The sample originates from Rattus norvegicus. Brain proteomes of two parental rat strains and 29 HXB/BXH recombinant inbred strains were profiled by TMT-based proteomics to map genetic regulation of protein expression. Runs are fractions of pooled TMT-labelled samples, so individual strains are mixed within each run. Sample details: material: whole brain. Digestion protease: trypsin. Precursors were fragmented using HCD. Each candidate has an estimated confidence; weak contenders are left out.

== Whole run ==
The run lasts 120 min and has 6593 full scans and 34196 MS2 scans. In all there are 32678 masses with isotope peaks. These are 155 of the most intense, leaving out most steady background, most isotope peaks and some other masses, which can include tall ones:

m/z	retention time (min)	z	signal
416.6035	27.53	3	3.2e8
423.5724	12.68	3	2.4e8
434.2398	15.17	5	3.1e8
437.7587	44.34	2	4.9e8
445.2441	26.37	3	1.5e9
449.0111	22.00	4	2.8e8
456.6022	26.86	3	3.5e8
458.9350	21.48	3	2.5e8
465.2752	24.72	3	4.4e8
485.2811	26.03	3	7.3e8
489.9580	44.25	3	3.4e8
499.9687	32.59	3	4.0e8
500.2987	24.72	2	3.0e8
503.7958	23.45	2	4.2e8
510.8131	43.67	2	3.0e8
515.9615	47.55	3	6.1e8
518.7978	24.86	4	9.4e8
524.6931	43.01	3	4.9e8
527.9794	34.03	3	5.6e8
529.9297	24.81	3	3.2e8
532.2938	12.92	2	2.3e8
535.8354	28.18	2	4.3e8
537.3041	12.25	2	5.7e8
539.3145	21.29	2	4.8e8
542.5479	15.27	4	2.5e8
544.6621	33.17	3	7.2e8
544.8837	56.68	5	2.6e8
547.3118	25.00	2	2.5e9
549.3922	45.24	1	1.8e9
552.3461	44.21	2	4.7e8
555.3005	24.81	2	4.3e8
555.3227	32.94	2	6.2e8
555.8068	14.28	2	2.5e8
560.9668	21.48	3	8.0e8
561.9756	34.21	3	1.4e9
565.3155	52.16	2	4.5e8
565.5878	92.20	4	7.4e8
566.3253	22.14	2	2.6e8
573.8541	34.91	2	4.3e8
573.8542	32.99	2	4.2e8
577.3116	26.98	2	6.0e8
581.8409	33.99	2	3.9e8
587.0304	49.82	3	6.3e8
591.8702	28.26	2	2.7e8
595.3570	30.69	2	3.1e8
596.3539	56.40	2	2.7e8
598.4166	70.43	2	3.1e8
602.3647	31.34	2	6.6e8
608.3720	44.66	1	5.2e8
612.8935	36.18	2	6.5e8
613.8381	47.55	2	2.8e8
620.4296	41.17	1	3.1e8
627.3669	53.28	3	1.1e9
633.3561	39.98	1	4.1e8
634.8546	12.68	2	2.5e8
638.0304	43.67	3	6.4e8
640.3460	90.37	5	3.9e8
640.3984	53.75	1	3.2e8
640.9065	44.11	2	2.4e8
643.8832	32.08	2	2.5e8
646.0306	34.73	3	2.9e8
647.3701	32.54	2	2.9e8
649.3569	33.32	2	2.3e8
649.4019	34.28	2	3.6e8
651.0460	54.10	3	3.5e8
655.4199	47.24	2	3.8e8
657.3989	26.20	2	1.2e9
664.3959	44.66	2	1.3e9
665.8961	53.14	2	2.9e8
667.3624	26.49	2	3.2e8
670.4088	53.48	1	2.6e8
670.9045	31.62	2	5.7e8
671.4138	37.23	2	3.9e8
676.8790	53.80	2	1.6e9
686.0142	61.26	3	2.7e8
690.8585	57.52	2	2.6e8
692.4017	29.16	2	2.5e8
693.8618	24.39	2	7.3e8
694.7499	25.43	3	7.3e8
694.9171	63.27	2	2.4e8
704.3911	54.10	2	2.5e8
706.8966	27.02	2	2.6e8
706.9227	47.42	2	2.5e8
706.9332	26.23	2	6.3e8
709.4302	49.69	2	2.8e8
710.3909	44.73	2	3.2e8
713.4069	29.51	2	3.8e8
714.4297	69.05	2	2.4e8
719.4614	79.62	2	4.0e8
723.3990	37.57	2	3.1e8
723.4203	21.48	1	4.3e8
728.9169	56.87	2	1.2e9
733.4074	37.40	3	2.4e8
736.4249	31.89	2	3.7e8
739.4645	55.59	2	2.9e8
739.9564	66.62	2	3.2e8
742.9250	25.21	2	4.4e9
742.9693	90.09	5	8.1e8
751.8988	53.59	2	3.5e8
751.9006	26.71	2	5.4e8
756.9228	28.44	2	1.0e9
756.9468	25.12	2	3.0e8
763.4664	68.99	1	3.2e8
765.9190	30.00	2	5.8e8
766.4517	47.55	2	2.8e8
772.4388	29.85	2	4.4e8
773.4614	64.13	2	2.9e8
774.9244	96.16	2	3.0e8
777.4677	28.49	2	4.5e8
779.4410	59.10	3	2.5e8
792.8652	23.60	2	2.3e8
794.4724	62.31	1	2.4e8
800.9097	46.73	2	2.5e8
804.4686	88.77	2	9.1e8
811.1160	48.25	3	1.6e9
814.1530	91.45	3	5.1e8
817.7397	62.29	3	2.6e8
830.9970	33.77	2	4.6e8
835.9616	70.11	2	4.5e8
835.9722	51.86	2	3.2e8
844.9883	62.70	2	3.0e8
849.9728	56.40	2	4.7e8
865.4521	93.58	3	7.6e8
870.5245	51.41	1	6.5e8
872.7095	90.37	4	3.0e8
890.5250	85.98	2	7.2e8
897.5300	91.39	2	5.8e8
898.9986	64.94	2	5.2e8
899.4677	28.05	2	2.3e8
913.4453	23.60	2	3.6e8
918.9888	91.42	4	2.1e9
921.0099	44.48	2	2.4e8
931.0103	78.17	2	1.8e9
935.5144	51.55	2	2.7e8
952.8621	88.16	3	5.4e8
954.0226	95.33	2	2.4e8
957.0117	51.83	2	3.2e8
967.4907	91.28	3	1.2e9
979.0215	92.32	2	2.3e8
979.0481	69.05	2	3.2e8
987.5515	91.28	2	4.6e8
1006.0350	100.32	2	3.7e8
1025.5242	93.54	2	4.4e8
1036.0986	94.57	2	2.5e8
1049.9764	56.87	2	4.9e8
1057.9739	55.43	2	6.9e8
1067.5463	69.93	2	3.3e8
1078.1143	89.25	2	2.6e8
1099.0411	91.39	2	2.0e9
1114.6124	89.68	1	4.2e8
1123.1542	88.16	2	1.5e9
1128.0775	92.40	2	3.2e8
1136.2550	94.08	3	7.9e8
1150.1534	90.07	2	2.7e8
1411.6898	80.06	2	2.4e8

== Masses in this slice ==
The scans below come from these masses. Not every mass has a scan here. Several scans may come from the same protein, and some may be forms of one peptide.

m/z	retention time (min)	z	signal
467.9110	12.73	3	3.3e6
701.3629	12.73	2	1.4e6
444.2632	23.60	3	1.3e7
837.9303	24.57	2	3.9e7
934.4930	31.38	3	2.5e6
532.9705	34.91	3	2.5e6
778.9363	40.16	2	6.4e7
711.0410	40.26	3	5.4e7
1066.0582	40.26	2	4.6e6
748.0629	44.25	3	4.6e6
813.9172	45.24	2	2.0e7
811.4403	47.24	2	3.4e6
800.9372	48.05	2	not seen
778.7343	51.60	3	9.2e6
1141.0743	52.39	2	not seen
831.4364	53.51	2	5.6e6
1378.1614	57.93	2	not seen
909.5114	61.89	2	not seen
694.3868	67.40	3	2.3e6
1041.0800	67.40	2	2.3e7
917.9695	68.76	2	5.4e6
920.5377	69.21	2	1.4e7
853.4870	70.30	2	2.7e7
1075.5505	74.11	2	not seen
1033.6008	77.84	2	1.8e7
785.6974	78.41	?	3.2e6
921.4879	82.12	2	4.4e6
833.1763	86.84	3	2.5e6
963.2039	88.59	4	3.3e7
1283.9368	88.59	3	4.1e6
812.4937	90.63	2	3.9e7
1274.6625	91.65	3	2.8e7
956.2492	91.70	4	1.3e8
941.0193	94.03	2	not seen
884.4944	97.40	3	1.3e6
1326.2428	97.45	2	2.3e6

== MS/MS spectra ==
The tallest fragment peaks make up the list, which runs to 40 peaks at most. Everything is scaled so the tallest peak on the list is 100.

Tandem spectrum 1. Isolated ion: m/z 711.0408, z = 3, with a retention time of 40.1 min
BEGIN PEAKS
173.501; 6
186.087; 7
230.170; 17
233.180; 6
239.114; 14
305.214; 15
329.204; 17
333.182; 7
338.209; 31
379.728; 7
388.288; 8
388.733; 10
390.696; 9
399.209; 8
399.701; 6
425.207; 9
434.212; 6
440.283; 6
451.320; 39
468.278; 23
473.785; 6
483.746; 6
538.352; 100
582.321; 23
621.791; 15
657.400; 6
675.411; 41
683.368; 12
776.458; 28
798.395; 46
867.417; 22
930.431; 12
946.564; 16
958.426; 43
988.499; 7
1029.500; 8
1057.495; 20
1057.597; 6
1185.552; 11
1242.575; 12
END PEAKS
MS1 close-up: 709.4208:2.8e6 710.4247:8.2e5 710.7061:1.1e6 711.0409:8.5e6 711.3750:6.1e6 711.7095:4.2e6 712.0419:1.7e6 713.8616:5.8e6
ID: (tmtpro)-YNTDC(cam)VQGLTHSK(tmtpro)
Conf.: almost certain, 99%
From: Sodium/potassium-transporting ATPase subunit alpha-3 (Atp1a3, P06687)
Ions assigned: 451.320 y1, 538.352 y2, 675.411 y3, 338.209 y3^2, 776.458 y4, 388.733 y4^2, 946.564 y6, 473.785 y6^2, 468.278 b1, 582.321 b2, 683.368 b3, 798.395 b4, 958.426 b5, 1057.495 b6, 1185.552 b7, 1242.575 b8, 657.400 y3-H2O, 329.204 y3-H2O^2, 379.728 y4-H2O^2, 1057.597 y7-NH3, 440.283 a1, 930.431 a5, 1029.500 a6, 186.087 internal-QG, 239.114 internal-TH, 305.214 tag ion

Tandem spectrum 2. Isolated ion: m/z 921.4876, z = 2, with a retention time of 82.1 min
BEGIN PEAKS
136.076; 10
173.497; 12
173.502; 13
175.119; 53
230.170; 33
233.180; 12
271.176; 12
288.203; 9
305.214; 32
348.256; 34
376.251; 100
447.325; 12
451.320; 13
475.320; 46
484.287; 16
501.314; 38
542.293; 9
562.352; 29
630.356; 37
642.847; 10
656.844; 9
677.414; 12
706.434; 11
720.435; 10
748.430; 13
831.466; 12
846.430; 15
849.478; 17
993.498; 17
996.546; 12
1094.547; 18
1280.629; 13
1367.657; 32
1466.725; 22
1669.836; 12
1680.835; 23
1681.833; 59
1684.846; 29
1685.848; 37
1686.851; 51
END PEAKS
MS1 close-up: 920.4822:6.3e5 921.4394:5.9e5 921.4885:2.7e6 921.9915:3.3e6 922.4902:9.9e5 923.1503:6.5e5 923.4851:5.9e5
ID: (tmtpro)-AVSWTFSEENVIR
Conf.: almost certain, 99%
From: Thioredoxin-related transmembrane protein 2 (Tmx2, Q5XIK2)
Ions assigned: 175.119 y1, 288.203 y2, 501.314 y4, 630.356 y5, 846.430 y7, 993.498 y8, 1094.547 y9, 1280.629 y10, 1367.657 y11, 1466.725 y12, 376.251 b1, 475.320 b2, 562.352 b3, 748.430 b4, 849.478 b5, 996.546 b6, 271.176 y2-NH3, 484.287 y4-NH3, 831.466 b5-H2O, 348.256 a1, 447.325 a2, 720.435 a4, 305.214 tag ion

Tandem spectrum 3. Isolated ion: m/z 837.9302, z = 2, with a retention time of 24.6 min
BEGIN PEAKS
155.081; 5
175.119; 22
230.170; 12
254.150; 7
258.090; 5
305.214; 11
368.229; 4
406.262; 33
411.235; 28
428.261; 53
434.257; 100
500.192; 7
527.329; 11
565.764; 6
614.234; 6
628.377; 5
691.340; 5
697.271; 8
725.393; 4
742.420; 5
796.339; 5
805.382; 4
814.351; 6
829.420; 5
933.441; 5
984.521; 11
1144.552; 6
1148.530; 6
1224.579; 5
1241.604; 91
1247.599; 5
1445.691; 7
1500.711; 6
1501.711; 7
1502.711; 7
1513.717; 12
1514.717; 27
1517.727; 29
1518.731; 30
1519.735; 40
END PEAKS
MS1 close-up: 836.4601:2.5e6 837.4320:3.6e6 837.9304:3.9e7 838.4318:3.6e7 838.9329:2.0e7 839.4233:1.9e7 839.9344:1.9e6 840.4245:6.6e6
ID: (tmtpro)-EPC(cam)GGQNTVPGVR
Conf.: almost certain, 99%
From: Hyaluronan and proteoglycan link protein 1 (Hapln1, P03994)
Ions assigned: 175.119 y1, 428.261 y4, 527.329 y5, 628.377 y6, 742.420 y7, 984.521 y10, 1144.552 y11, 1241.604 y12, 434.257 b1, 691.340 b3, 805.382 b5, 933.441 b6, 1148.530 b8, 1247.599 b9, 411.235 y4-NH3, 725.393 y7-NH3, 1224.579 y12-NH3, 406.262 a1, 829.420 parent-NH3^2, 155.081 internal-PG, 254.150 internal-VPG, 258.090 internal-PC(cam), 500.192 internal-PC(cam)GGQ, 614.234 internal-PC(cam)GGQN, 305.214 tag ion

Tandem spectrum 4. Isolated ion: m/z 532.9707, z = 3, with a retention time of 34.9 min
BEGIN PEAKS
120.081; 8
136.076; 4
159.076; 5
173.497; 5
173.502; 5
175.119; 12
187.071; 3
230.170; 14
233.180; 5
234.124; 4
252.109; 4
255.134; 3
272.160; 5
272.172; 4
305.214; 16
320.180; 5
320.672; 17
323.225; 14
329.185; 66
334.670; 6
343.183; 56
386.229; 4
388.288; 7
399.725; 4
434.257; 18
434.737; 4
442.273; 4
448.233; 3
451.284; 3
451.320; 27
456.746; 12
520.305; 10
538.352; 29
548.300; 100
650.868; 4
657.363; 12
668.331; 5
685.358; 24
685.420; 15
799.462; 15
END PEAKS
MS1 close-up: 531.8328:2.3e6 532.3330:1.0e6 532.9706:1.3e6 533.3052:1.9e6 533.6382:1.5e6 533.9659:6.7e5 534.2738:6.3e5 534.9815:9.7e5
ID: (tmtpro)-ENHLNFSK(tmtpro)
Conf.: almost certain, 99%
From: Intersectin 2 (Itsn2, A0A8I6A8K6)
Ions assigned: 451.320 y1, 538.352 y2, 685.420 y3, 799.462 y4, 434.257 b1, 548.300 b2, 685.358 b3, 343.183 b3^2, 399.725 b4^2, 456.746 b5^2, 668.331 b3-NH3, 334.670 b3-NH3^2, 448.233 b5-NH3^2, 520.305 a2, 657.363 a3, 252.109 internal-NH, 120.081 immonium F, 305.214 tag ion

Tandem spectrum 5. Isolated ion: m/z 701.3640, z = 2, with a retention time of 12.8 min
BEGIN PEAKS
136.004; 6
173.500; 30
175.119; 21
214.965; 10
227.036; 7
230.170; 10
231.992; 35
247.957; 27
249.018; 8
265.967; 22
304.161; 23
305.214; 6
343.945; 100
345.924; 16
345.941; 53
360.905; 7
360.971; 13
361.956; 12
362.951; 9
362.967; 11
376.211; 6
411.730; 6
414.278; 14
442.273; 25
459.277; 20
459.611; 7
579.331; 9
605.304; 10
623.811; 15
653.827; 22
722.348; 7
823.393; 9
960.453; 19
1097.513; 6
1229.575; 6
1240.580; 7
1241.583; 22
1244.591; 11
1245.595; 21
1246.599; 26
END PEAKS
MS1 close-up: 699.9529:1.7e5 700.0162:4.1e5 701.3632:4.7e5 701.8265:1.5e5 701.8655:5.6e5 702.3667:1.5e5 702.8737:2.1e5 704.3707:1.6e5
ID: (tmtpro)-HHTAAFEER
Conf.: almost certain, 99%
From: Plectin (Plec, P30427)
Ions assigned: 175.119 y1, 304.161 y2, 722.348 y6, 823.393 y7, 960.453 y8, 442.273 b1, 579.331 b2, 376.211 b4^2, 411.730 b5^2, 605.304 b8-H2O^2, 414.278 a1, 305.214 tag ion

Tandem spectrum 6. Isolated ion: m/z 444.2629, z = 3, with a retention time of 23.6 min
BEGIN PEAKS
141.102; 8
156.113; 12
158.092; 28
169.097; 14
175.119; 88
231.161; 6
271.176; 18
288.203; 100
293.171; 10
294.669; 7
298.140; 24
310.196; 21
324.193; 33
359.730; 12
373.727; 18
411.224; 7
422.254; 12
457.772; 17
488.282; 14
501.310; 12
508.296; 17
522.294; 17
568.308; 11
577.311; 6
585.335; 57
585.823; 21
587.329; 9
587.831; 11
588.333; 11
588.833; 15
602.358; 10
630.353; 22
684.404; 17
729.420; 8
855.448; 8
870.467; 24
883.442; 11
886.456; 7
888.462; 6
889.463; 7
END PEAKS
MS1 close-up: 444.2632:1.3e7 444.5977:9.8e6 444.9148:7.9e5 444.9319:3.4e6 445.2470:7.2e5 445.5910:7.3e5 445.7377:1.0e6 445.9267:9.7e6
ID: (tmtpro)-RGEVPAELR
Conf.: almost certain, 99%
From: NSFL1 cofactor p47 (Nsfl1c, O35987)
Ions assigned: 175.119 y1, 288.203 y2, 488.282 y4, 585.335 y5, 293.171 y5^2, 684.404 y6, 870.467 y8, 231.161 b1^2, 324.193 b3^2, 373.727 b4^2, 422.254 b5^2, 457.772 b6^2, 522.294 b7^2, 158.092 y1-NH3, 271.176 y2-NH3, 568.308 y5-NH3, 501.310 b2-NH3, 630.353 b3-NH3, 729.420 b4-NH3, 141.102 internal-PA-CO, 169.097 internal-PA, 298.140 internal-PAE, 411.224 internal-PAEL

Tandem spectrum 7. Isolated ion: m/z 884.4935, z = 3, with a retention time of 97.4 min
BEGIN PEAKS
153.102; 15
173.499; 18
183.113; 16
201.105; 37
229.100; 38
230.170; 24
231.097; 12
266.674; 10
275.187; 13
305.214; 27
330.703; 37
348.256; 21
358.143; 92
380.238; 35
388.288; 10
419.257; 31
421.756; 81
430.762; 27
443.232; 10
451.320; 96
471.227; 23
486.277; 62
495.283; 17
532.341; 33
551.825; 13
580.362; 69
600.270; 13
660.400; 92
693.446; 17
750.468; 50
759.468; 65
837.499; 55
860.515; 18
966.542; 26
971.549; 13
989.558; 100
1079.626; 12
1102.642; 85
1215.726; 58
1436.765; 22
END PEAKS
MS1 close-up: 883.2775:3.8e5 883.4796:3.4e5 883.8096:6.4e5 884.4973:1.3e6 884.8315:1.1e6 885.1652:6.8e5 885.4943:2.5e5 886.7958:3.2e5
ID: (tmtpro)-NLQVTELLPMEIESGLEK(tmtpro)
Conf.: highly likely, 90%
From: Complex I assembly factor TIMMDC1, mitochondrial (Timmdc1, Q6AY94)
Ions assigned: 451.320 y1, 580.362 y2, 693.446 y3, 750.468 y4, 837.499 y5, 966.542 y6, 1079.626 y7, 1436.765 y10, 419.257 b1, 532.341 b2, 660.400 b3, 759.468 b4, 860.515 b5, 989.558 b6, 1102.642 b7, 1215.726 b8, 971.549 b6-H2O, 201.105 internal-PM-CO, 229.100 internal-PM, 231.097 internal-TE, 358.143 internal-PME, 471.227 internal-LPME, 600.270 internal-PMEIE, 305.214 tag ion

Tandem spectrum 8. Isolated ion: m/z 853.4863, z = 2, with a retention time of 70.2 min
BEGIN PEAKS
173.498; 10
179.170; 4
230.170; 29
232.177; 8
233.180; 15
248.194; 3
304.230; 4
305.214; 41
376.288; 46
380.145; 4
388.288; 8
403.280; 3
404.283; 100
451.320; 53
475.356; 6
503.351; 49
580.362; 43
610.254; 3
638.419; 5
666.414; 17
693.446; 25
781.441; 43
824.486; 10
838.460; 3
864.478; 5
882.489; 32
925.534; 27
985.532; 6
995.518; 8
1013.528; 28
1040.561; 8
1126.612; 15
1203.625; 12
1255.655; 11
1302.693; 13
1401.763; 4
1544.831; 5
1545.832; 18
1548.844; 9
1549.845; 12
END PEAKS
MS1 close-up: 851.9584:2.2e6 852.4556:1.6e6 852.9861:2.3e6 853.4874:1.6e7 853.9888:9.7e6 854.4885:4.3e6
ID: (tmtpro)-VVYDTMIEK(tmtpro)
Conf.: almost certain, 99%
From: Receptor-type tyrosine-protein phosphatase zeta (Ptprz1, Q62656)
Ions assigned: 451.320 y1, 580.362 y2, 693.446 y3, 824.486 y4, 925.534 y5, 1040.561 y6, 1203.625 y7, 1302.693 y8, 404.283 b1, 503.351 b2, 666.414 b3, 781.441 b4, 882.489 b5, 1013.528 b6, 1126.612 b7, 1255.655 b8, 864.478 b5-H2O, 995.518 b6-H2O, 376.288 a1, 475.356 a2, 638.419 a3, 985.532 a6, 380.145 internal-YDT, 305.214 tag ion

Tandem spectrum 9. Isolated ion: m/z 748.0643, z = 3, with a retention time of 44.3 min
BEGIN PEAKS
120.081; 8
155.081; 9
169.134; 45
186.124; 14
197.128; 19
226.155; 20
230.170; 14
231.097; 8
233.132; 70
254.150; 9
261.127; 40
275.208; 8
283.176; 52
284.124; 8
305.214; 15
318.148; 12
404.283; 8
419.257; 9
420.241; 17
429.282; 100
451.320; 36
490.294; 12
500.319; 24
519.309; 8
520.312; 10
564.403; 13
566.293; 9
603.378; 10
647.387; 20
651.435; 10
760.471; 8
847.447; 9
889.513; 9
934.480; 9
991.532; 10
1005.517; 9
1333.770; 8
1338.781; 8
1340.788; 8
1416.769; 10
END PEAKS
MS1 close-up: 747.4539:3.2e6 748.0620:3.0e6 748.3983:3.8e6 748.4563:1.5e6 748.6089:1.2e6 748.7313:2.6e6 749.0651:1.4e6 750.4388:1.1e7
ID: (tmtpro)-NALEDSAPSGSEESLK(tmtpro)
Conf.: almost certain, 99%
From: Receptor-type tyrosine-protein phosphatase zeta (Ptprz1, Q62656)
Ions assigned: 451.320 y1, 564.403 y2, 651.435 y3, 419.257 b1, 490.294 b2, 603.378 b3, 847.447 b5, 934.480 b6, 1005.517 b7, 305.214 tag ion

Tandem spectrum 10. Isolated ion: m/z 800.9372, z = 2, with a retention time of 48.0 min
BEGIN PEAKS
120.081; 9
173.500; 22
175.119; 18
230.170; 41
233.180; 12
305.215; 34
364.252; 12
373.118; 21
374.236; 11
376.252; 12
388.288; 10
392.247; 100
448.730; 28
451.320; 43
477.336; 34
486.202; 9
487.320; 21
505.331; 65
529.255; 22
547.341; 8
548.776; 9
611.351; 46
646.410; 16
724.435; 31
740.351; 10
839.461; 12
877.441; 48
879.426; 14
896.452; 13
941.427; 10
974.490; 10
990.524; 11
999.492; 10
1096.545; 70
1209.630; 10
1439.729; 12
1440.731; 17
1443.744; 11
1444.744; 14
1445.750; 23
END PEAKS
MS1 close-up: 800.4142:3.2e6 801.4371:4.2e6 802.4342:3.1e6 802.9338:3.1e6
ID: (tmtpro)-SLPC(cam)DIC(cam)K(tmtpro)
Conf.: almost certain, 99%
From: Prosaposin (Psap, P10960)
Ions assigned: 451.320 y1, 611.351 y2, 724.435 y3, 839.461 y4, 999.492 y5, 1096.545 y6, 548.776 y6^2, 1209.630 y7, 392.247 b1, 505.331 b2, 877.441 b5, 990.524 b6, 487.320 b2-H2O, 364.252 a1, 477.336 a2, 373.118 internal-PC(cam)D, 486.202 internal-LPC(cam)D, 305.215 tag ion

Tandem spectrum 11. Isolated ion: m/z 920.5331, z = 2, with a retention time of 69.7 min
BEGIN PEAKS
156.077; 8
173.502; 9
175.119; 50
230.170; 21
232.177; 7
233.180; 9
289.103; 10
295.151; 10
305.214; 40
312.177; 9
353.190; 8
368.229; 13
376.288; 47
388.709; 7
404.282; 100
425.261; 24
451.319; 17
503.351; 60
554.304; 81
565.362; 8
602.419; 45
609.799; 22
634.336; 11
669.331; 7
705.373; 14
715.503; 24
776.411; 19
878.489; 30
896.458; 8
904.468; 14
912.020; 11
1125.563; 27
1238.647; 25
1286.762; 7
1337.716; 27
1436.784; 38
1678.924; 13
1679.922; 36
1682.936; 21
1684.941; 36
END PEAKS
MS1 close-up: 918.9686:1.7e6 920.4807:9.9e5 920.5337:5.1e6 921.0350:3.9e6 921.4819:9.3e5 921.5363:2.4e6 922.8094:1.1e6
ID: (tmtpro)-VVVITQNIDELHR
Conf.: almost certain, 99%
From: NAD-dependent protein deacylase sirtuin-5, mitochondrial (Sirt5, Q68FX9)
Ions assigned: 175.119 y1, 312.177 y2, 425.261 y3, 554.304 y4, 669.331 y5, 896.458 y7, 1125.563 y9, 1238.647 y10, 1337.716 y11, 1436.784 y12, 404.282 b1, 503.351 b2, 602.419 b3, 715.503 b4, 1286.762 b9, 295.151 y2-NH3, 376.288 a1, 912.020 parent-NH3^2, 305.214 tag ion

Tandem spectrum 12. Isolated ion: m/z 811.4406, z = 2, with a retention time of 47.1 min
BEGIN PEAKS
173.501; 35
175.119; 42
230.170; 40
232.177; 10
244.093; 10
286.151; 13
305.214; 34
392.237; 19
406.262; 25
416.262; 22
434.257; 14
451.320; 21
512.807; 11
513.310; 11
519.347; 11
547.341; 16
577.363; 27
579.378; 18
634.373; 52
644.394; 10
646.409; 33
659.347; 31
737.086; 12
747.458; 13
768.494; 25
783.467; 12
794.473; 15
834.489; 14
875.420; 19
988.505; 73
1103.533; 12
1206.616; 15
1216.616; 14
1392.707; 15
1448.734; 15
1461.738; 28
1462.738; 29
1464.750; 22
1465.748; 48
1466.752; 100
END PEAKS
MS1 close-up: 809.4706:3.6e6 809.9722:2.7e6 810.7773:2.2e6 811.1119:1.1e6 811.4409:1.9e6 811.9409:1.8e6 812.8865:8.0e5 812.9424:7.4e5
ID: (tmtpro)-TLDISENEIQR
Conf.: almost certain, 99%
From: E3 ubiquitin-protein ligase LRSAM1 (Lrsam1, A0A8I6AEY5)
Ions assigned: 175.119 y1, 416.262 y3, 659.347 y5, 875.420 y7, 988.505 y8, 1103.533 y9, 1216.616 y10, 406.262 b1, 519.347 b2, 634.373 b3, 747.458 b4, 834.489 b5, 1206.616 b8, 286.151 y2-NH3, 305.214 tag ion

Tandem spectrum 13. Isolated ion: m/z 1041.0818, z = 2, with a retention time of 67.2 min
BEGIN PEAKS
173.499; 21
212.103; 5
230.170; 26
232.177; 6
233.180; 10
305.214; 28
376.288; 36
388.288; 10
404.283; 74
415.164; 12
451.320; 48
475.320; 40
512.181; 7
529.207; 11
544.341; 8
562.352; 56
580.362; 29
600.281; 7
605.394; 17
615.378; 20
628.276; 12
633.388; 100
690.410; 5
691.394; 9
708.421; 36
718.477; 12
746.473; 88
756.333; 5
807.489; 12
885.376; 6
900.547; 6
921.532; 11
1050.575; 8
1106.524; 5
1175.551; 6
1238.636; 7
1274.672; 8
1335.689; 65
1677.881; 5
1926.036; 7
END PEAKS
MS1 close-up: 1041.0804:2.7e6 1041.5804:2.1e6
ID: (tmtpro)-VASALPGMENVQEK(tmtpro)
Conf.: almost certain, 99%
From: Ras-related protein Rab-6B (Rab6b, A0A0G2JT78)
Ions assigned: 451.320 y1, 580.362 y2, 708.421 y3, 807.489 y4, 921.532 y5, 1050.575 y6, 1238.636 y8, 1335.689 y9, 1677.881 y13, 404.283 b1, 475.320 b2, 562.352 b3, 633.388 b4, 746.473 b5, 900.547 b7, 1274.672 b10, 690.410 y3-H2O, 691.394 y3-NH3, 544.341 b3-H2O, 615.378 b4-H2O, 376.288 a1, 605.394 a4, 718.477 a5, 415.164 internal-PGME, 529.207 internal-PGMEN, 628.276 internal-PGMENV, 305.214 tag ion

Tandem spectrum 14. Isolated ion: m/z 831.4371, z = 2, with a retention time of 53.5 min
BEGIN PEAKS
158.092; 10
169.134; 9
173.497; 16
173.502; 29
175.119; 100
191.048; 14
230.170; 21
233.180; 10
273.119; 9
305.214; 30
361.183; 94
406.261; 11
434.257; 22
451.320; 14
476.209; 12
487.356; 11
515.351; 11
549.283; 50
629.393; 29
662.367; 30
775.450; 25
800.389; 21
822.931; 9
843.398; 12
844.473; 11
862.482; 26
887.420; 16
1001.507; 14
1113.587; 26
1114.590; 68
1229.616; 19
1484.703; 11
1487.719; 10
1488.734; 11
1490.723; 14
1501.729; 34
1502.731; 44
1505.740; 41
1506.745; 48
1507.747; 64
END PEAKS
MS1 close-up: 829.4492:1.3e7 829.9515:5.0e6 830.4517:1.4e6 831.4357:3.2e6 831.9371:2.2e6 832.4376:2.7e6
ID: (tmtpro)-EDLLSPVQDADR
Conf.: almost certain, 99%
From: SLIT and NTRK-like family, member 5 (Slitrk5, M0R9U3)
Ions assigned: 175.119 y1, 361.183 y3, 476.209 y4, 800.389 y7, 887.420 y8, 1113.587 y10, 434.257 b1, 549.283 b2, 662.367 b3, 775.450 b4, 862.482 b5, 158.092 y1-NH3, 273.119 y2-NH3, 844.473 b5-H2O, 406.261 a1, 305.214 tag ion

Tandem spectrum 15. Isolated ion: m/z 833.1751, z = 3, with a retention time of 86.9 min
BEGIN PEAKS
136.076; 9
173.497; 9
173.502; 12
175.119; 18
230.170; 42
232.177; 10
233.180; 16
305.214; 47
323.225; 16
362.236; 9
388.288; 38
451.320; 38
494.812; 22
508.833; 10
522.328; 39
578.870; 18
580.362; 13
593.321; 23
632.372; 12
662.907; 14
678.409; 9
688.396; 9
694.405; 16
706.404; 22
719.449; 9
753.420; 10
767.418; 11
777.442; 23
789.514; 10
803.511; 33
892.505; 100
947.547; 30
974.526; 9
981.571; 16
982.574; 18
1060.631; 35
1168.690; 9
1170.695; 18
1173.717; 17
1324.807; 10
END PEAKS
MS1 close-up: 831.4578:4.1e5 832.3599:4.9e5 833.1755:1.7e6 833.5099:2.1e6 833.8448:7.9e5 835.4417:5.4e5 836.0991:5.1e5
ID: (tmtpro)-GGSSIAGLLLK(tmtpro)PTNEK(tmtpro)
Conf.: almost certain, 99%
From: Plectin (Plec, P30427)
Ions assigned: 451.320 y1, 580.362 y2, 694.405 y3, 892.505 y5, 1324.807 y6, 662.907 y6^2, 719.449 y7^2, 362.236 b1, 593.321 b4, 706.404 b5, 777.442 b6, 947.547 b8, 1060.631 b9, 1173.717 b10, 803.511 b11^2, 688.396 b5-H2O, 678.409 a5, 305.214 tag ion

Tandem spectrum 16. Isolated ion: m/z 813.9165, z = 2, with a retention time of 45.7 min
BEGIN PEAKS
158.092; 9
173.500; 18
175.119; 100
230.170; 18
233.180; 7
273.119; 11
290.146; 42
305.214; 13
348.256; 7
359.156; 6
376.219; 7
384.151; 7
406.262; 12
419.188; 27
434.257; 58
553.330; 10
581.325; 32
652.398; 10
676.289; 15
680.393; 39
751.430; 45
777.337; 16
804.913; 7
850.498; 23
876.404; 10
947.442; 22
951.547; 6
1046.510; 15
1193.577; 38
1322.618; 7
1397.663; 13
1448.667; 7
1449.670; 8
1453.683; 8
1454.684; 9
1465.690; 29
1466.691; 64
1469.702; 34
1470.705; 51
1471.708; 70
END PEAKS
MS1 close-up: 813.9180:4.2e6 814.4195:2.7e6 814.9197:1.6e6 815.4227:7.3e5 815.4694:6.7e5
ID: (tmtpro)-EFVAVTGAEEDR
Conf.: almost certain, 99%
From: NSFL1 cofactor p47 (Nsfl1c, O35987)
Ions assigned: 175.119 y1, 290.146 y2, 419.188 y3, 676.289 y6, 777.337 y7, 876.404 y8, 947.442 y9, 1046.510 y10, 1193.577 y11, 434.257 b1, 581.325 b2, 680.393 b3, 751.430 b4, 850.498 b5, 951.547 b6, 158.092 y1-NH3, 273.119 y2-NH3, 406.262 a1, 553.330 a2, 652.398 a3, 804.913 parent-H2O^2, 359.156 internal-TGAE, 305.214 tag ion

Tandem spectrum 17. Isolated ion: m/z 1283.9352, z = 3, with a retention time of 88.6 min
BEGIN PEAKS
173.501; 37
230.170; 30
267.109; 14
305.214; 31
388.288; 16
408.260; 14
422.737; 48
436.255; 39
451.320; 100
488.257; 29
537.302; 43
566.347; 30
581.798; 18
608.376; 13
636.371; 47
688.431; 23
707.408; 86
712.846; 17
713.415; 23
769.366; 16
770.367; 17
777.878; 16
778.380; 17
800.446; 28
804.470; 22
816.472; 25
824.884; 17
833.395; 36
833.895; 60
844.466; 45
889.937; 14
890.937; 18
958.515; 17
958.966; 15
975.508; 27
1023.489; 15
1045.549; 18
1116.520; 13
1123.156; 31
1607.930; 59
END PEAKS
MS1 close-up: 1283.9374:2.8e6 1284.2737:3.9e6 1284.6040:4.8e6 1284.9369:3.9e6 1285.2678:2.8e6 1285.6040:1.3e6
ID: (tmtpro)-MTVAHMWFDNQIHEADTTEDQSGTSFDK(tmtpro)
Conf.: almost certain, 99%
From: Sodium/potassium-transporting ATPase subunit alpha-3 (Atp1a3, P06687)
Ions assigned: 451.320 y1, 566.347 y2, 713.415 y3, 800.446 y4, 958.515 y6, 1045.549 y7, 436.255 b1, 537.302 b2, 636.371 b3, 707.408 b4, 844.466 b5, 422.737 b5^2, 975.508 b6, 488.257 b6^2, 769.366 b10^2, 833.395 b11^2, 889.937 b12^2, 824.884 b11-NH3^2, 408.260 a1, 608.376 a3, 816.472 a5, 267.109 internal-HE, 305.214 tag ion, 833.895 b11^2 M+1

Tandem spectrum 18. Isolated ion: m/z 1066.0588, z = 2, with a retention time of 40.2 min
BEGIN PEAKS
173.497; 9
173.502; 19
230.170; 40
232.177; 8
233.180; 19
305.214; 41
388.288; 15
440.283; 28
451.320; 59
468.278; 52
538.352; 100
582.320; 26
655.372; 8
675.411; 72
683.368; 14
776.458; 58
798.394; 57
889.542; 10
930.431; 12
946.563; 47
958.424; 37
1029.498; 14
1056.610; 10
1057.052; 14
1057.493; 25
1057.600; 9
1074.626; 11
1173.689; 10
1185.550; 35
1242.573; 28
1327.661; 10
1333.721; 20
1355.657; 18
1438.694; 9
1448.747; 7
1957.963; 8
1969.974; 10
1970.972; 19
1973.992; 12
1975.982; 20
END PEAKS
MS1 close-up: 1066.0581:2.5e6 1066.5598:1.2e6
Same neutral mass as scan 1, at another charge and at about the same time. Recurring here: scan 1's b6, b7, b8, y1, y2, y3, y4 and y6.
ID: (tmtpro)-YNTDC(cam)VQGLTHSK(tmtpro)
Conf.: almost certain, 99%
From: Sodium/potassium-transporting ATPase subunit alpha-3 (Atp1a3, P06687)
Ions assigned: 451.320 y1, 538.352 y2, 675.411 y3, 776.458 y4, 889.542 y5, 946.563 y6, 1074.626 y7, 1173.689 y8, 1333.721 y9, 1448.747 y10, 468.278 b1, 582.320 b2, 683.368 b3, 798.394 b4, 958.424 b5, 1057.493 b6, 1185.550 b7, 1242.573 b8, 1355.657 b9, 1056.610 y7-H2O, 1057.600 y7-NH3, 1438.694 b10-H2O, 440.283 a1, 655.372 a3, 930.431 a5, 1029.498 a6, 1327.661 a9, 1057.052 parent-H2O^2, 305.214 tag ion

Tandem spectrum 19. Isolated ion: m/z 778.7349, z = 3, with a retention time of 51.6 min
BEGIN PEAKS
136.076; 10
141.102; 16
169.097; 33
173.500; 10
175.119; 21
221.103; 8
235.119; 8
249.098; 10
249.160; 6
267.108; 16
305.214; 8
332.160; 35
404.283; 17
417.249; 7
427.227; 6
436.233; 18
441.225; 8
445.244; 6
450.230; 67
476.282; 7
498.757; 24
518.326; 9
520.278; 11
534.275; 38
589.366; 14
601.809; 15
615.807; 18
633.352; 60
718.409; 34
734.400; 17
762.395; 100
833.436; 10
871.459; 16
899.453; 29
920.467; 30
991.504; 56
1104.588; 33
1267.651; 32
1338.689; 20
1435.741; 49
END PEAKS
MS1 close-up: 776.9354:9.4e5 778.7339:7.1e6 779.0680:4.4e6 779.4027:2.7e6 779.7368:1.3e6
ID: (tmtpro)-VNDEHPAYLASDEITTVR
Conf.: almost certain, 99%
From: Dynamin-like GTPase OPA1, mitochondrial (Opa1, Q2TA68)
Ions assigned: 175.119 y1, 476.282 y4, 589.366 y5, 718.409 y6, 833.436 y7, 920.467 y8, 991.504 y9, 1104.588 y10, 1267.651 y11, 1338.689 y12, 1435.741 y13, 404.283 b1, 518.326 b2, 633.352 b3, 762.395 b4, 899.453 b5, 450.230 b5^2, 498.757 b6^2, 534.275 b7^2, 615.807 b8^2, 441.225 b5-H2O^2, 734.400 a4, 871.459 a5, 141.102 internal-PA-CO, 169.097 internal-PA, 235.119 internal-HP, 249.098 internal-EH-H2O, 267.108 internal-EH, 332.160 internal-PAY, 445.244 internal-PAYL, 136.076 immonium Y, 305.214 tag ion

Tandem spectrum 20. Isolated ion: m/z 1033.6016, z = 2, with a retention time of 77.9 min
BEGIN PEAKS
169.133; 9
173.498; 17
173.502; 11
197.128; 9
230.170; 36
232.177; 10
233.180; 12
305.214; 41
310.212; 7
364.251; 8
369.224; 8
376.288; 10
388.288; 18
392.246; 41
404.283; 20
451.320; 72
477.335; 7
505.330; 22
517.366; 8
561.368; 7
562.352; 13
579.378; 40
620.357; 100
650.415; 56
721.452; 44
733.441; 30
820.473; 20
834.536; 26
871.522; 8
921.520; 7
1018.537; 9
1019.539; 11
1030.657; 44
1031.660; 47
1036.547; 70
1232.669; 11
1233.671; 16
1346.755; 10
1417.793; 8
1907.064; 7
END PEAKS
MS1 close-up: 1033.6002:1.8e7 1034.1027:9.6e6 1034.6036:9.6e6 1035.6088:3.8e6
ID: (tmtpro)-SLDLSTDPVLAAQK(tmtpro)
Conf.: almost certain, 99%
From: Angiotensinogen (Agt, P01015)
Ions assigned: 451.320 y1, 579.378 y2, 650.415 y3, 721.452 y4, 834.536 y5, 1030.657 y7, 392.246 b1, 505.330 b2, 620.357 b3, 733.441 b4, 820.473 b5, 921.520 b6, 1036.547 b7, 1232.669 b9, 561.368 y2-H2O, 562.352 y2-NH3, 1018.537 b7-H2O, 364.251 a1, 477.335 a2, 169.133 internal-PV-CO, 197.128 internal-PV, 310.212 internal-PVL, 305.214 tag ion, 1019.539 b7-H2O M+1, 1031.660 y7 M+1, 1233.671 b9 M+1

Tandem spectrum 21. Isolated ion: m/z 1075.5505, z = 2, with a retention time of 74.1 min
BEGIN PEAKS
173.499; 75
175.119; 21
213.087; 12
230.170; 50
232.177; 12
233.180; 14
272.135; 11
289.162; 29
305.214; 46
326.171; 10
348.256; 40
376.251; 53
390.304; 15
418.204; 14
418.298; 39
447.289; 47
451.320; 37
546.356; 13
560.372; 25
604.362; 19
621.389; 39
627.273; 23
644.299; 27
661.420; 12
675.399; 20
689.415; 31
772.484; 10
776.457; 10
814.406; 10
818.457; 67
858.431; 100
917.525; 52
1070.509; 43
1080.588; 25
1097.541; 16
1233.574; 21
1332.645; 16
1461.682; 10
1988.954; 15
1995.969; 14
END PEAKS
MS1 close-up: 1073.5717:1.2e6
ID: (tmtpro)-AALEEVYPDLTPEENR
Conf.: almost certain, 99%
From: 5'-3' exoribonuclease (Xrn2, A6K799)
Ions assigned: 175.119 y1, 289.162 y2, 418.204 y3, 644.299 y5, 858.431 y7, 1070.509 y9, 1233.574 y10, 1332.645 y11, 1461.682 y12, 376.251 b1, 447.289 b2, 560.372 b3, 689.415 b4, 818.457 b5, 917.525 b6, 1080.588 b7, 272.135 y2-NH3, 627.273 y5-NH3, 348.256 a1, 661.420 a4, 213.087 internal-PD, 326.171 internal-PDL, 305.214 tag ion

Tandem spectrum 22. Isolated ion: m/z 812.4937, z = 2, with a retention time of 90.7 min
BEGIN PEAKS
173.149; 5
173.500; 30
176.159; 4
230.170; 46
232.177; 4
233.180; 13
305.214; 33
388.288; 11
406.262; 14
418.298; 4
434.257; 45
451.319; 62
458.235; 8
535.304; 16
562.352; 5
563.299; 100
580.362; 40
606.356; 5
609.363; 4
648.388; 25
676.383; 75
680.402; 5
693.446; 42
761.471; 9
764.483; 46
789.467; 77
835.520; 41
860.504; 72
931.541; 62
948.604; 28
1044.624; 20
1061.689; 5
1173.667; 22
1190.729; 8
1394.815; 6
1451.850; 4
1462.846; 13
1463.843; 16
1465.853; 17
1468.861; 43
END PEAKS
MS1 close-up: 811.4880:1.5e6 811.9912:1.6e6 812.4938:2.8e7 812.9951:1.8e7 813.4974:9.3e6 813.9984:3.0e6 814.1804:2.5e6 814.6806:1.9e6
ID: (tmtpro)-EEILAALEK(tmtpro)
Conf.: almost certain, 99%
From: Prosaposin (Psap, P10960)
Ions assigned: 451.319 y1, 580.362 y2, 693.446 y3, 764.483 y4, 835.520 y5, 948.604 y6, 1061.689 y7, 1190.729 y8, 434.257 b1, 563.299 b2, 676.383 b3, 789.467 b4, 860.504 b5, 931.541 b6, 1044.624 b7, 1173.667 b8, 562.352 y2-H2O, 406.262 a1, 535.304 a2, 648.388 a3, 761.471 a4, 305.214 tag ion

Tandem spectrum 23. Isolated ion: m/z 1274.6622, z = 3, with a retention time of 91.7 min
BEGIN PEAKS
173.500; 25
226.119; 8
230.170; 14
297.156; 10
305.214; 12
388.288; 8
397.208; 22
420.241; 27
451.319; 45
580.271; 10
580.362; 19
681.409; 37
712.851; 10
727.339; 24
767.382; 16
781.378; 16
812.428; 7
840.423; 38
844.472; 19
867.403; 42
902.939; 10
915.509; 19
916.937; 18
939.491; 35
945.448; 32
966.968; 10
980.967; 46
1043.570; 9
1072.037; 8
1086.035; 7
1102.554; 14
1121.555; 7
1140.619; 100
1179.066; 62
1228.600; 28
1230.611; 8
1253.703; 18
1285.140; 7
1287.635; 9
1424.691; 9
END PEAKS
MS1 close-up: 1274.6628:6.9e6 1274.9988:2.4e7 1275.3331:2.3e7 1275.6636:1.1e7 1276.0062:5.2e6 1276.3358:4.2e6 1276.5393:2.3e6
ID: (tmtpro)-DC(cam)FIVYQGHHGDVGAPIADVILPGAAYTEK(tmtpro)
Conf.: almost certain, 99%
From: NADH-ubiquinone oxidoreductase 75 kDa subunit, mitochondrial (Ndufs1, Q66HF1)
Ions assigned: 451.319 y1, 580.362 y2, 681.409 y3, 844.472 y4, 915.509 y5, 1043.570 y7, 1140.619 y8, 1253.703 y9, 420.241 b1, 580.271 b2, 727.339 b3, 840.423 b4, 939.491 b5, 1102.554 b6, 1230.611 b7, 1287.635 b8, 1424.691 b9, 712.851 b9^2, 781.378 b10^2, 867.403 b12^2, 916.937 b13^2, 945.448 b14^2, 980.967 b15^2, 1086.035 b17^2, 1121.555 b18^2, 1179.066 b19^2, 1228.600 b20^2, 1285.140 b21^2, 812.428 a4, 226.119 internal-GAP, 297.156 internal-PGAA, 397.208 internal-PIAD, 305.214 tag ion

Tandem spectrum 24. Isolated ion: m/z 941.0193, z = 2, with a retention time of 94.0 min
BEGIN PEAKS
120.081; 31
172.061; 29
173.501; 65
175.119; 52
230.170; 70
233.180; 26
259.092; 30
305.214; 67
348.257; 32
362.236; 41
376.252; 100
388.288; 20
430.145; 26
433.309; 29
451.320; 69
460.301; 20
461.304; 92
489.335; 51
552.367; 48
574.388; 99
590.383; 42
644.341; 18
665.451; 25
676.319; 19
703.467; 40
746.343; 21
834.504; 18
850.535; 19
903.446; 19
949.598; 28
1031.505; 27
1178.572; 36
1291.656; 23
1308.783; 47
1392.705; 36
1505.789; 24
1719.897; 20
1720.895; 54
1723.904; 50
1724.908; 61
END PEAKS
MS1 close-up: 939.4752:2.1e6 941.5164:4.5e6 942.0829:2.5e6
ID: (tmtpro)-ALTLFQNINNC(cam)LR
Conf.: almost certain, 99%
From: Armadillo repeat-containing protein 10 (Armc10, B1WBW4)
Ions assigned: 175.119 y1, 676.319 y5, 903.446 y7, 1031.505 y8, 1178.572 y9, 1291.656 y10, 1392.705 y11, 1505.789 y12, 376.252 b1, 489.335 b2, 590.383 b3, 703.467 b4, 850.535 b5, 348.257 a1, 120.081 immonium F, 305.214 tag ion

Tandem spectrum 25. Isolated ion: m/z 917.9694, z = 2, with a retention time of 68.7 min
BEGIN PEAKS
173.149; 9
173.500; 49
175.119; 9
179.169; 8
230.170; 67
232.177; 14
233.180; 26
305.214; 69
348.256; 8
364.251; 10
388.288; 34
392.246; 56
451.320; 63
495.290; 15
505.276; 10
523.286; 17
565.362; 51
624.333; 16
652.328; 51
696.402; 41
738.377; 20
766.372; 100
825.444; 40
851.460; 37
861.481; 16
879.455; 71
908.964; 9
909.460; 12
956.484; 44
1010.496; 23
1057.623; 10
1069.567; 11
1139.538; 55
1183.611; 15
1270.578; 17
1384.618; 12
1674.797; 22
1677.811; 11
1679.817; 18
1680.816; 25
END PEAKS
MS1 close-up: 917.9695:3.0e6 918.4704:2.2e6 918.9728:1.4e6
ID: (tmtpro)-SMENIMEMNK(tmtpro)
Conf.: almost certain, 99%
From: Disks large homolog 1 (Dlg1, Q62696)
Ions assigned: 451.320 y1, 565.362 y2, 696.402 y3, 825.444 y4, 956.484 y5, 1069.567 y6, 1183.611 y7, 392.246 b1, 523.286 b2, 652.328 b3, 766.372 b4, 879.455 b5, 1010.496 b6, 1139.538 b7, 1270.578 b8, 1384.618 b9, 505.276 b2-H2O, 364.251 a1, 495.290 a2, 624.333 a3, 738.377 a4, 851.460 a5, 908.964 parent-H2O^2, 909.460 parent-NH3^2, 305.214 tag ion

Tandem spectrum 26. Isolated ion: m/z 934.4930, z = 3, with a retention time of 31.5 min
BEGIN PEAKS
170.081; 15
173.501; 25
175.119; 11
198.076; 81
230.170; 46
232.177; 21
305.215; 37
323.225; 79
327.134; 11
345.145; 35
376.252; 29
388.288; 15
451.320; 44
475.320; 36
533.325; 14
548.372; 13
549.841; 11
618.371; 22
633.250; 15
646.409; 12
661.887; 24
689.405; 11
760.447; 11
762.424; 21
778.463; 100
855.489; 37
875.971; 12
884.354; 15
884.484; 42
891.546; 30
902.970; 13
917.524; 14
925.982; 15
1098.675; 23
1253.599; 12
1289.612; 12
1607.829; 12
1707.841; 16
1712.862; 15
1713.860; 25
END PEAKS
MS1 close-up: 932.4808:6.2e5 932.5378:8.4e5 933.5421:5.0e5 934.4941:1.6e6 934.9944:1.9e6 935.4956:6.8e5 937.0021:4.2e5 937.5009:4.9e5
ID: (tmtpro)-AVSVSTDPSGC(cam)NFAILQSDPK(tmtpro)
Conf.: highly likely, 90%
From: Inhibitor of Bruton tyrosine kinase (Ibtk, A0A8I5ZUJ7)
Ions assigned: 451.320 y1, 548.372 y2, 661.887 y9^2, 376.252 b1, 475.320 b2, 305.215 tag ion

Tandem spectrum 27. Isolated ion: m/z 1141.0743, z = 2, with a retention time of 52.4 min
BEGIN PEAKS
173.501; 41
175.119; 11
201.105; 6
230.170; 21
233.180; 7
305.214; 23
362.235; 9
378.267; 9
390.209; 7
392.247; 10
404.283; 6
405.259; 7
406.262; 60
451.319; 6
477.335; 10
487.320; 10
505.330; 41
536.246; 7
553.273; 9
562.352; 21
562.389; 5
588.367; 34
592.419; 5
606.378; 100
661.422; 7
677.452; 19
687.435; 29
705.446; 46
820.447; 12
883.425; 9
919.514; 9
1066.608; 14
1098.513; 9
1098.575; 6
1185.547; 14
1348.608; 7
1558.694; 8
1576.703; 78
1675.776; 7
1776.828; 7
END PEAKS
ID: (tmtpro)-TVTVPMYSSQTQTYGASR
Conf.: almost certain, 99%
From: Potassium voltage-gated channel subfamily Q member 2 (Kcnq2, A0A8I5ZWG8)
Ions assigned: 175.119 y1, 390.209 y4, 553.273 y5, 883.425 y8, 1098.513 y10, 1185.547 y11, 1348.608 y12, 1576.703 y14, 1675.776 y15, 1776.828 y16, 406.262 b1, 505.330 b2, 606.378 b3, 705.446 b4, 536.246 y5-NH3, 1558.694 y14-H2O, 487.320 b2-H2O, 588.367 b3-H2O, 687.435 b4-H2O, 378.267 a1, 477.335 a2, 677.452 a4, 305.214 tag ion

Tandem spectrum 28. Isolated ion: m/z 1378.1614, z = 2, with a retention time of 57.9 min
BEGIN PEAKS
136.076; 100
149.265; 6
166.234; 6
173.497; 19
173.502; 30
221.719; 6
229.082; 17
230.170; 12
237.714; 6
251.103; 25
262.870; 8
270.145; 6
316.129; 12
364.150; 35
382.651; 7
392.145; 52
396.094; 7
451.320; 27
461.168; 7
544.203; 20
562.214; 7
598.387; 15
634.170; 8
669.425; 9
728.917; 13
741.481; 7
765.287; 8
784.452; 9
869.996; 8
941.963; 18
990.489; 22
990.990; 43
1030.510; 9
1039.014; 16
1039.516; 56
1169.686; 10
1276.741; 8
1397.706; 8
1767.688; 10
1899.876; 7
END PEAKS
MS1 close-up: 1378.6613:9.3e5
ID: (ac)-ADYSTVPPPSSGSAGGGGGGGVNDAFK(tmtpro)
Conf.: highly likely, 90%
From: Far upstream element-binding protein 1 (Fubp1, Q32PX7)
Ions assigned: 451.320 y1, 598.387 y2, 669.425 y3, 784.452 y4, 941.963 y19^2, 990.489 y20^2, 1039.014 y21^2, 229.082 b2, 392.145 b3, 1030.510 y21-NH3^2, 461.168 b4-H2O, 562.214 b5-H2O, 364.150 a3, 251.103 internal-YS, 136.076 immonium Y, 990.990 y20^2 M+1

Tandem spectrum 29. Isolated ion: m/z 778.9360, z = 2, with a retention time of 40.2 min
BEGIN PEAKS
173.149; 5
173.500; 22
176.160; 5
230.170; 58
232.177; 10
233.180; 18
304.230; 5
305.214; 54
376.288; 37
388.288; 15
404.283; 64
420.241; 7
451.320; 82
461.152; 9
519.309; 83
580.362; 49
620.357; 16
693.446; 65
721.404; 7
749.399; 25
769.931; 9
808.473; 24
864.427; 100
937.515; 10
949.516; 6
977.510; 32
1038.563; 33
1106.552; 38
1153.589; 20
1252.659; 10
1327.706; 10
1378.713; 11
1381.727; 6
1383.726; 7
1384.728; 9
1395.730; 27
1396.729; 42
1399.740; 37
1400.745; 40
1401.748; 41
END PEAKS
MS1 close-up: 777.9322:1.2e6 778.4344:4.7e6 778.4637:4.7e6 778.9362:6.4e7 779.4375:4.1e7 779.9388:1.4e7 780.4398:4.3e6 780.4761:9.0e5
ID: (tmtpro)-VDTEDIEK(tmtpro)
Conf.: almost certain, 99%
From: SUMO-activating enzyme subunit 1 (Sae1, Q6AXQ0)
Ions assigned: 451.320 y1, 580.362 y2, 693.446 y3, 808.473 y4, 937.515 y5, 1038.563 y6, 1153.589 y7, 404.283 b1, 519.309 b2, 620.357 b3, 749.399 b4, 864.427 b5, 977.510 b6, 1106.552 b7, 376.288 a1, 721.404 a4, 949.516 a6, 769.931 parent-H2O^2, 461.152 internal-DTED, 305.214 tag ion

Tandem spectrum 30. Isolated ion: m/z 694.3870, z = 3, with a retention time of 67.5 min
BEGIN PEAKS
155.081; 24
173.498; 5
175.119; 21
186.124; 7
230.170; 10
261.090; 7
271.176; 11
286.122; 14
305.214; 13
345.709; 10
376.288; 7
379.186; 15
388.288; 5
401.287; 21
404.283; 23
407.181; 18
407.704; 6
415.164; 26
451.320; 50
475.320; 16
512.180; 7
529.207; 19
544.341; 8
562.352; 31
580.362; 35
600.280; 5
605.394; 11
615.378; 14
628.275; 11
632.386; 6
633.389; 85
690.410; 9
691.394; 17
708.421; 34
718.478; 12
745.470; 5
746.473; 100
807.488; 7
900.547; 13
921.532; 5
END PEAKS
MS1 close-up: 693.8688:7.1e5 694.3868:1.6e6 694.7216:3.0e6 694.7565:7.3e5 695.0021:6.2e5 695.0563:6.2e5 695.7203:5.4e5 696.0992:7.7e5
Same neutral mass as scan 13, at another charge and at about the same time. Recurring here: that scan's b4, b5, b7, y1, y2, y3, y4 and y5.
ID: (tmtpro)-VASALPGMENVQEK(tmtpro)
Conf.: almost certain, 99%
From: Ras-related protein Rab-6B (Rab6b, A0A0G2JT78)
Ions assigned: 451.320 y1, 580.362 y2, 708.421 y3, 807.488 y4, 921.532 y5, 404.283 b1, 475.320 b2, 562.352 b3, 633.389 b4, 746.473 b5, 900.547 b7, 690.410 y3-H2O, 691.394 y3-NH3, 345.709 y3-H2O^2, 544.341 b3-H2O, 615.378 b4-H2O, 376.288 a1, 605.394 a4, 718.478 a5, 155.081 internal-PG, 261.090 internal-ME, 286.122 internal-PGM, 415.164 internal-PGME, 529.207 internal-PGMEN, 628.275 internal-PGMENV, 305.214 tag ion

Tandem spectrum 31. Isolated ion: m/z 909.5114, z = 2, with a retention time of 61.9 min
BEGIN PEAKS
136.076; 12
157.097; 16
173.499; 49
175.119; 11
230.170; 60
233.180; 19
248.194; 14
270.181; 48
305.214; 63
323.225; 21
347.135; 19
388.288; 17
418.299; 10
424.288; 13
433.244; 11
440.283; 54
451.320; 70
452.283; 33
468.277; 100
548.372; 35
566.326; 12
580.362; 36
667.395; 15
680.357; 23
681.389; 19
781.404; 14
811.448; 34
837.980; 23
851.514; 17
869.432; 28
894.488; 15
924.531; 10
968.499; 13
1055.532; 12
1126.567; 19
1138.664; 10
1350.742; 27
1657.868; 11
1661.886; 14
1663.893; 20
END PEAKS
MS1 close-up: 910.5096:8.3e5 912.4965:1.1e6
ID: (tmtpro)-YPDTLLGSSEK(tmtpro)
Conf.: almost certain, 99%
From: A-type voltage-gated potassium channel KCND1 (Kcnd1, D3ZYK3)
Ions assigned: 451.320 y1, 580.362 y2, 667.395 y3, 811.448 y5, 924.531 y6, 1138.664 y8, 1350.742 y10, 468.277 b1, 680.357 b3, 781.404 b4, 894.488 b5, 440.283 a1, 136.076 immonium Y, 305.214 tag ion
Likely also present: (tmtpro)-FNTSDVSAIEK(tmtpro), charge 2, m/z 910.01; its peaks: 566.326 b2, 851.514 y5, 869.432 b5, 968.499 b6, 1055.532 b7, 1126.567 b8

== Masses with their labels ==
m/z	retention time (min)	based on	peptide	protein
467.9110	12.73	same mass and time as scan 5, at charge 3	(tmtpro)-HHTAAFEER	Plec
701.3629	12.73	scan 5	(tmtpro)-HHTAAFEER	Plec
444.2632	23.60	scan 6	(tmtpro)-RGEVPAELR	Nsfl1c
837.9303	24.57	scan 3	(tmtpro)-EPC(cam)GGQNTVPGVR	Hapln1
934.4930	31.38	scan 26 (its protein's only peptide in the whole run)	(tmtpro)-AVSVSTDPSGC(cam)NFAILQSDPK(tmtpro)	Ibtk (rests on one peptide)
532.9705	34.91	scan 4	(tmtpro)-ENHLNFSK(tmtpro)	Itsn2
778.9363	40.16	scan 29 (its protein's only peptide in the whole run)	(tmtpro)-VDTEDIEK(tmtpro)	Sae1 (rests on one peptide)
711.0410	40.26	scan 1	(tmtpro)-YNTDC(cam)VQGLTHSK(tmtpro)	Atp1a3
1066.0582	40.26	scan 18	(tmtpro)-YNTDC(cam)VQGLTHSK(tmtpro)	Atp1a3
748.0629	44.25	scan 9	(tmtpro)-NALEDSAPSGSEESLK(tmtpro)	Ptprz1
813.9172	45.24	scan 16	(tmtpro)-EFVAVTGAEEDR	Nsfl1c
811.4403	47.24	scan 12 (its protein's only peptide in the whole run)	(tmtpro)-TLDISENEIQR	Lrsam1 (rests on one peptide)
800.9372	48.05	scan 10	(tmtpro)-SLPC(cam)DIC(cam)K(tmtpro)	Psap
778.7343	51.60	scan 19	(tmtpro)-VNDEHPAYLASDEITTVR	Opa1
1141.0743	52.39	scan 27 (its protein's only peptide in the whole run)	(tmtpro)-TVTVPMYSSQTQTYGASR	Kcnq2 (rests on one peptide)
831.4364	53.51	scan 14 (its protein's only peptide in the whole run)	(tmtpro)-EDLLSPVQDADR	Slitrk5 (rests on one peptide)
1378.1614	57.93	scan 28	(ac)-ADYSTVPPPSSGSAGGGGGGGVNDAFK(tmtpro)	Fubp1
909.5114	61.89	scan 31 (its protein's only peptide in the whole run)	(tmtpro)-YPDTLLGSSEK(tmtpro)	Kcnd1 (rests on one peptide)
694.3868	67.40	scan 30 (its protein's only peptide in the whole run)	(tmtpro)-VASALPGMENVQEK(tmtpro)	Rab6b (rests on one peptide)
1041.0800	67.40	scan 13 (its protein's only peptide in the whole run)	(tmtpro)-VASALPGMENVQEK(tmtpro)	Rab6b (rests on one peptide)
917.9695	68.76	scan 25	(tmtpro)-SMENIMEMNK(tmtpro)	Dlg1
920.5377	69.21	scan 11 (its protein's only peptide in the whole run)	(tmtpro)-VVVITQNIDELHR	Sirt5 (rests on one peptide)
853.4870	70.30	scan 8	(tmtpro)-VVYDTMIEK(tmtpro)	Ptprz1
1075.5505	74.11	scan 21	(tmtpro)-AALEEVYPDLTPEENR	Xrn2
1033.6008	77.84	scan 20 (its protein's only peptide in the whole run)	(tmtpro)-SLDLSTDPVLAAQK(tmtpro)	Agt (rests on one peptide)
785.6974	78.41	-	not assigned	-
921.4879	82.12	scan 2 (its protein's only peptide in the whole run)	(tmtpro)-AVSWTFSEENVIR	Tmx2 (rests on one peptide)
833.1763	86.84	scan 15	(tmtpro)-GGSSIAGLLLK(tmtpro)PTNEK(tmtpro)	Plec
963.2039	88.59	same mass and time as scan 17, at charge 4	(tmtpro)-MTVAHMWFDNQIHEADTTEDQSGTSFDK(tmtpro)	Atp1a3
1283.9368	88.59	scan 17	(tmtpro)-MTVAHMWFDNQIHEADTTEDQSGTSFDK(tmtpro)	Atp1a3
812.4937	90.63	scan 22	(tmtpro)-EEILAALEK(tmtpro)	Psap
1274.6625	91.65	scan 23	(tmtpro)-DC(cam)FIVYQGHHGDVGAPIADVILPGAAYTEK(tmtpro)	Ndufs1
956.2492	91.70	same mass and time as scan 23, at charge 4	(tmtpro)-DC(cam)FIVYQGHHGDVGAPIADVILPGAAYTEK(tmtpro)	Ndufs1
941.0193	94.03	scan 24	(tmtpro)-ALTLFQNINNC(cam)LR	Armc10
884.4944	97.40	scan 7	(tmtpro)-NLQVTELLPMEIESGLEK(tmtpro)	Timmdc1
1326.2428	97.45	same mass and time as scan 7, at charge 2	(tmtpro)-NLQVTELLPMEIESGLEK(tmtpro)	Timmdc1

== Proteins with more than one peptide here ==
- Scans 1, 17 and 18: 2 peptides of Sodium/potassium-transporting ATPase subunit alpha-3 (Atp1a3, P06687). These scans cover residues 45-57 and 376-403 of its 1013 residues.
- Scans 5 and 15: 2 peptides of Plectin (Plec, P30427). These scans cover residues 440-448 and 2834-2849 of its 4687 residues.
- Scans 6 and 16: 2 peptides of NSFL1 cofactor p47 (Nsfl1c, O35987). These scans cover residues 11-22 and 215-223 of its 370 residues.
- Scans 8 and 9: 2 peptides of Receptor-type tyrosine-protein phosphatase zeta (Ptprz1, Q62656). These scans cover residues 337-345 and 637-652 of its 2316 residues.
- Scans 10 and 22: 2 peptides of Prosaposin (Psap, P10960). These scans cover residues 60-67 and 460-468 of its 554 residues.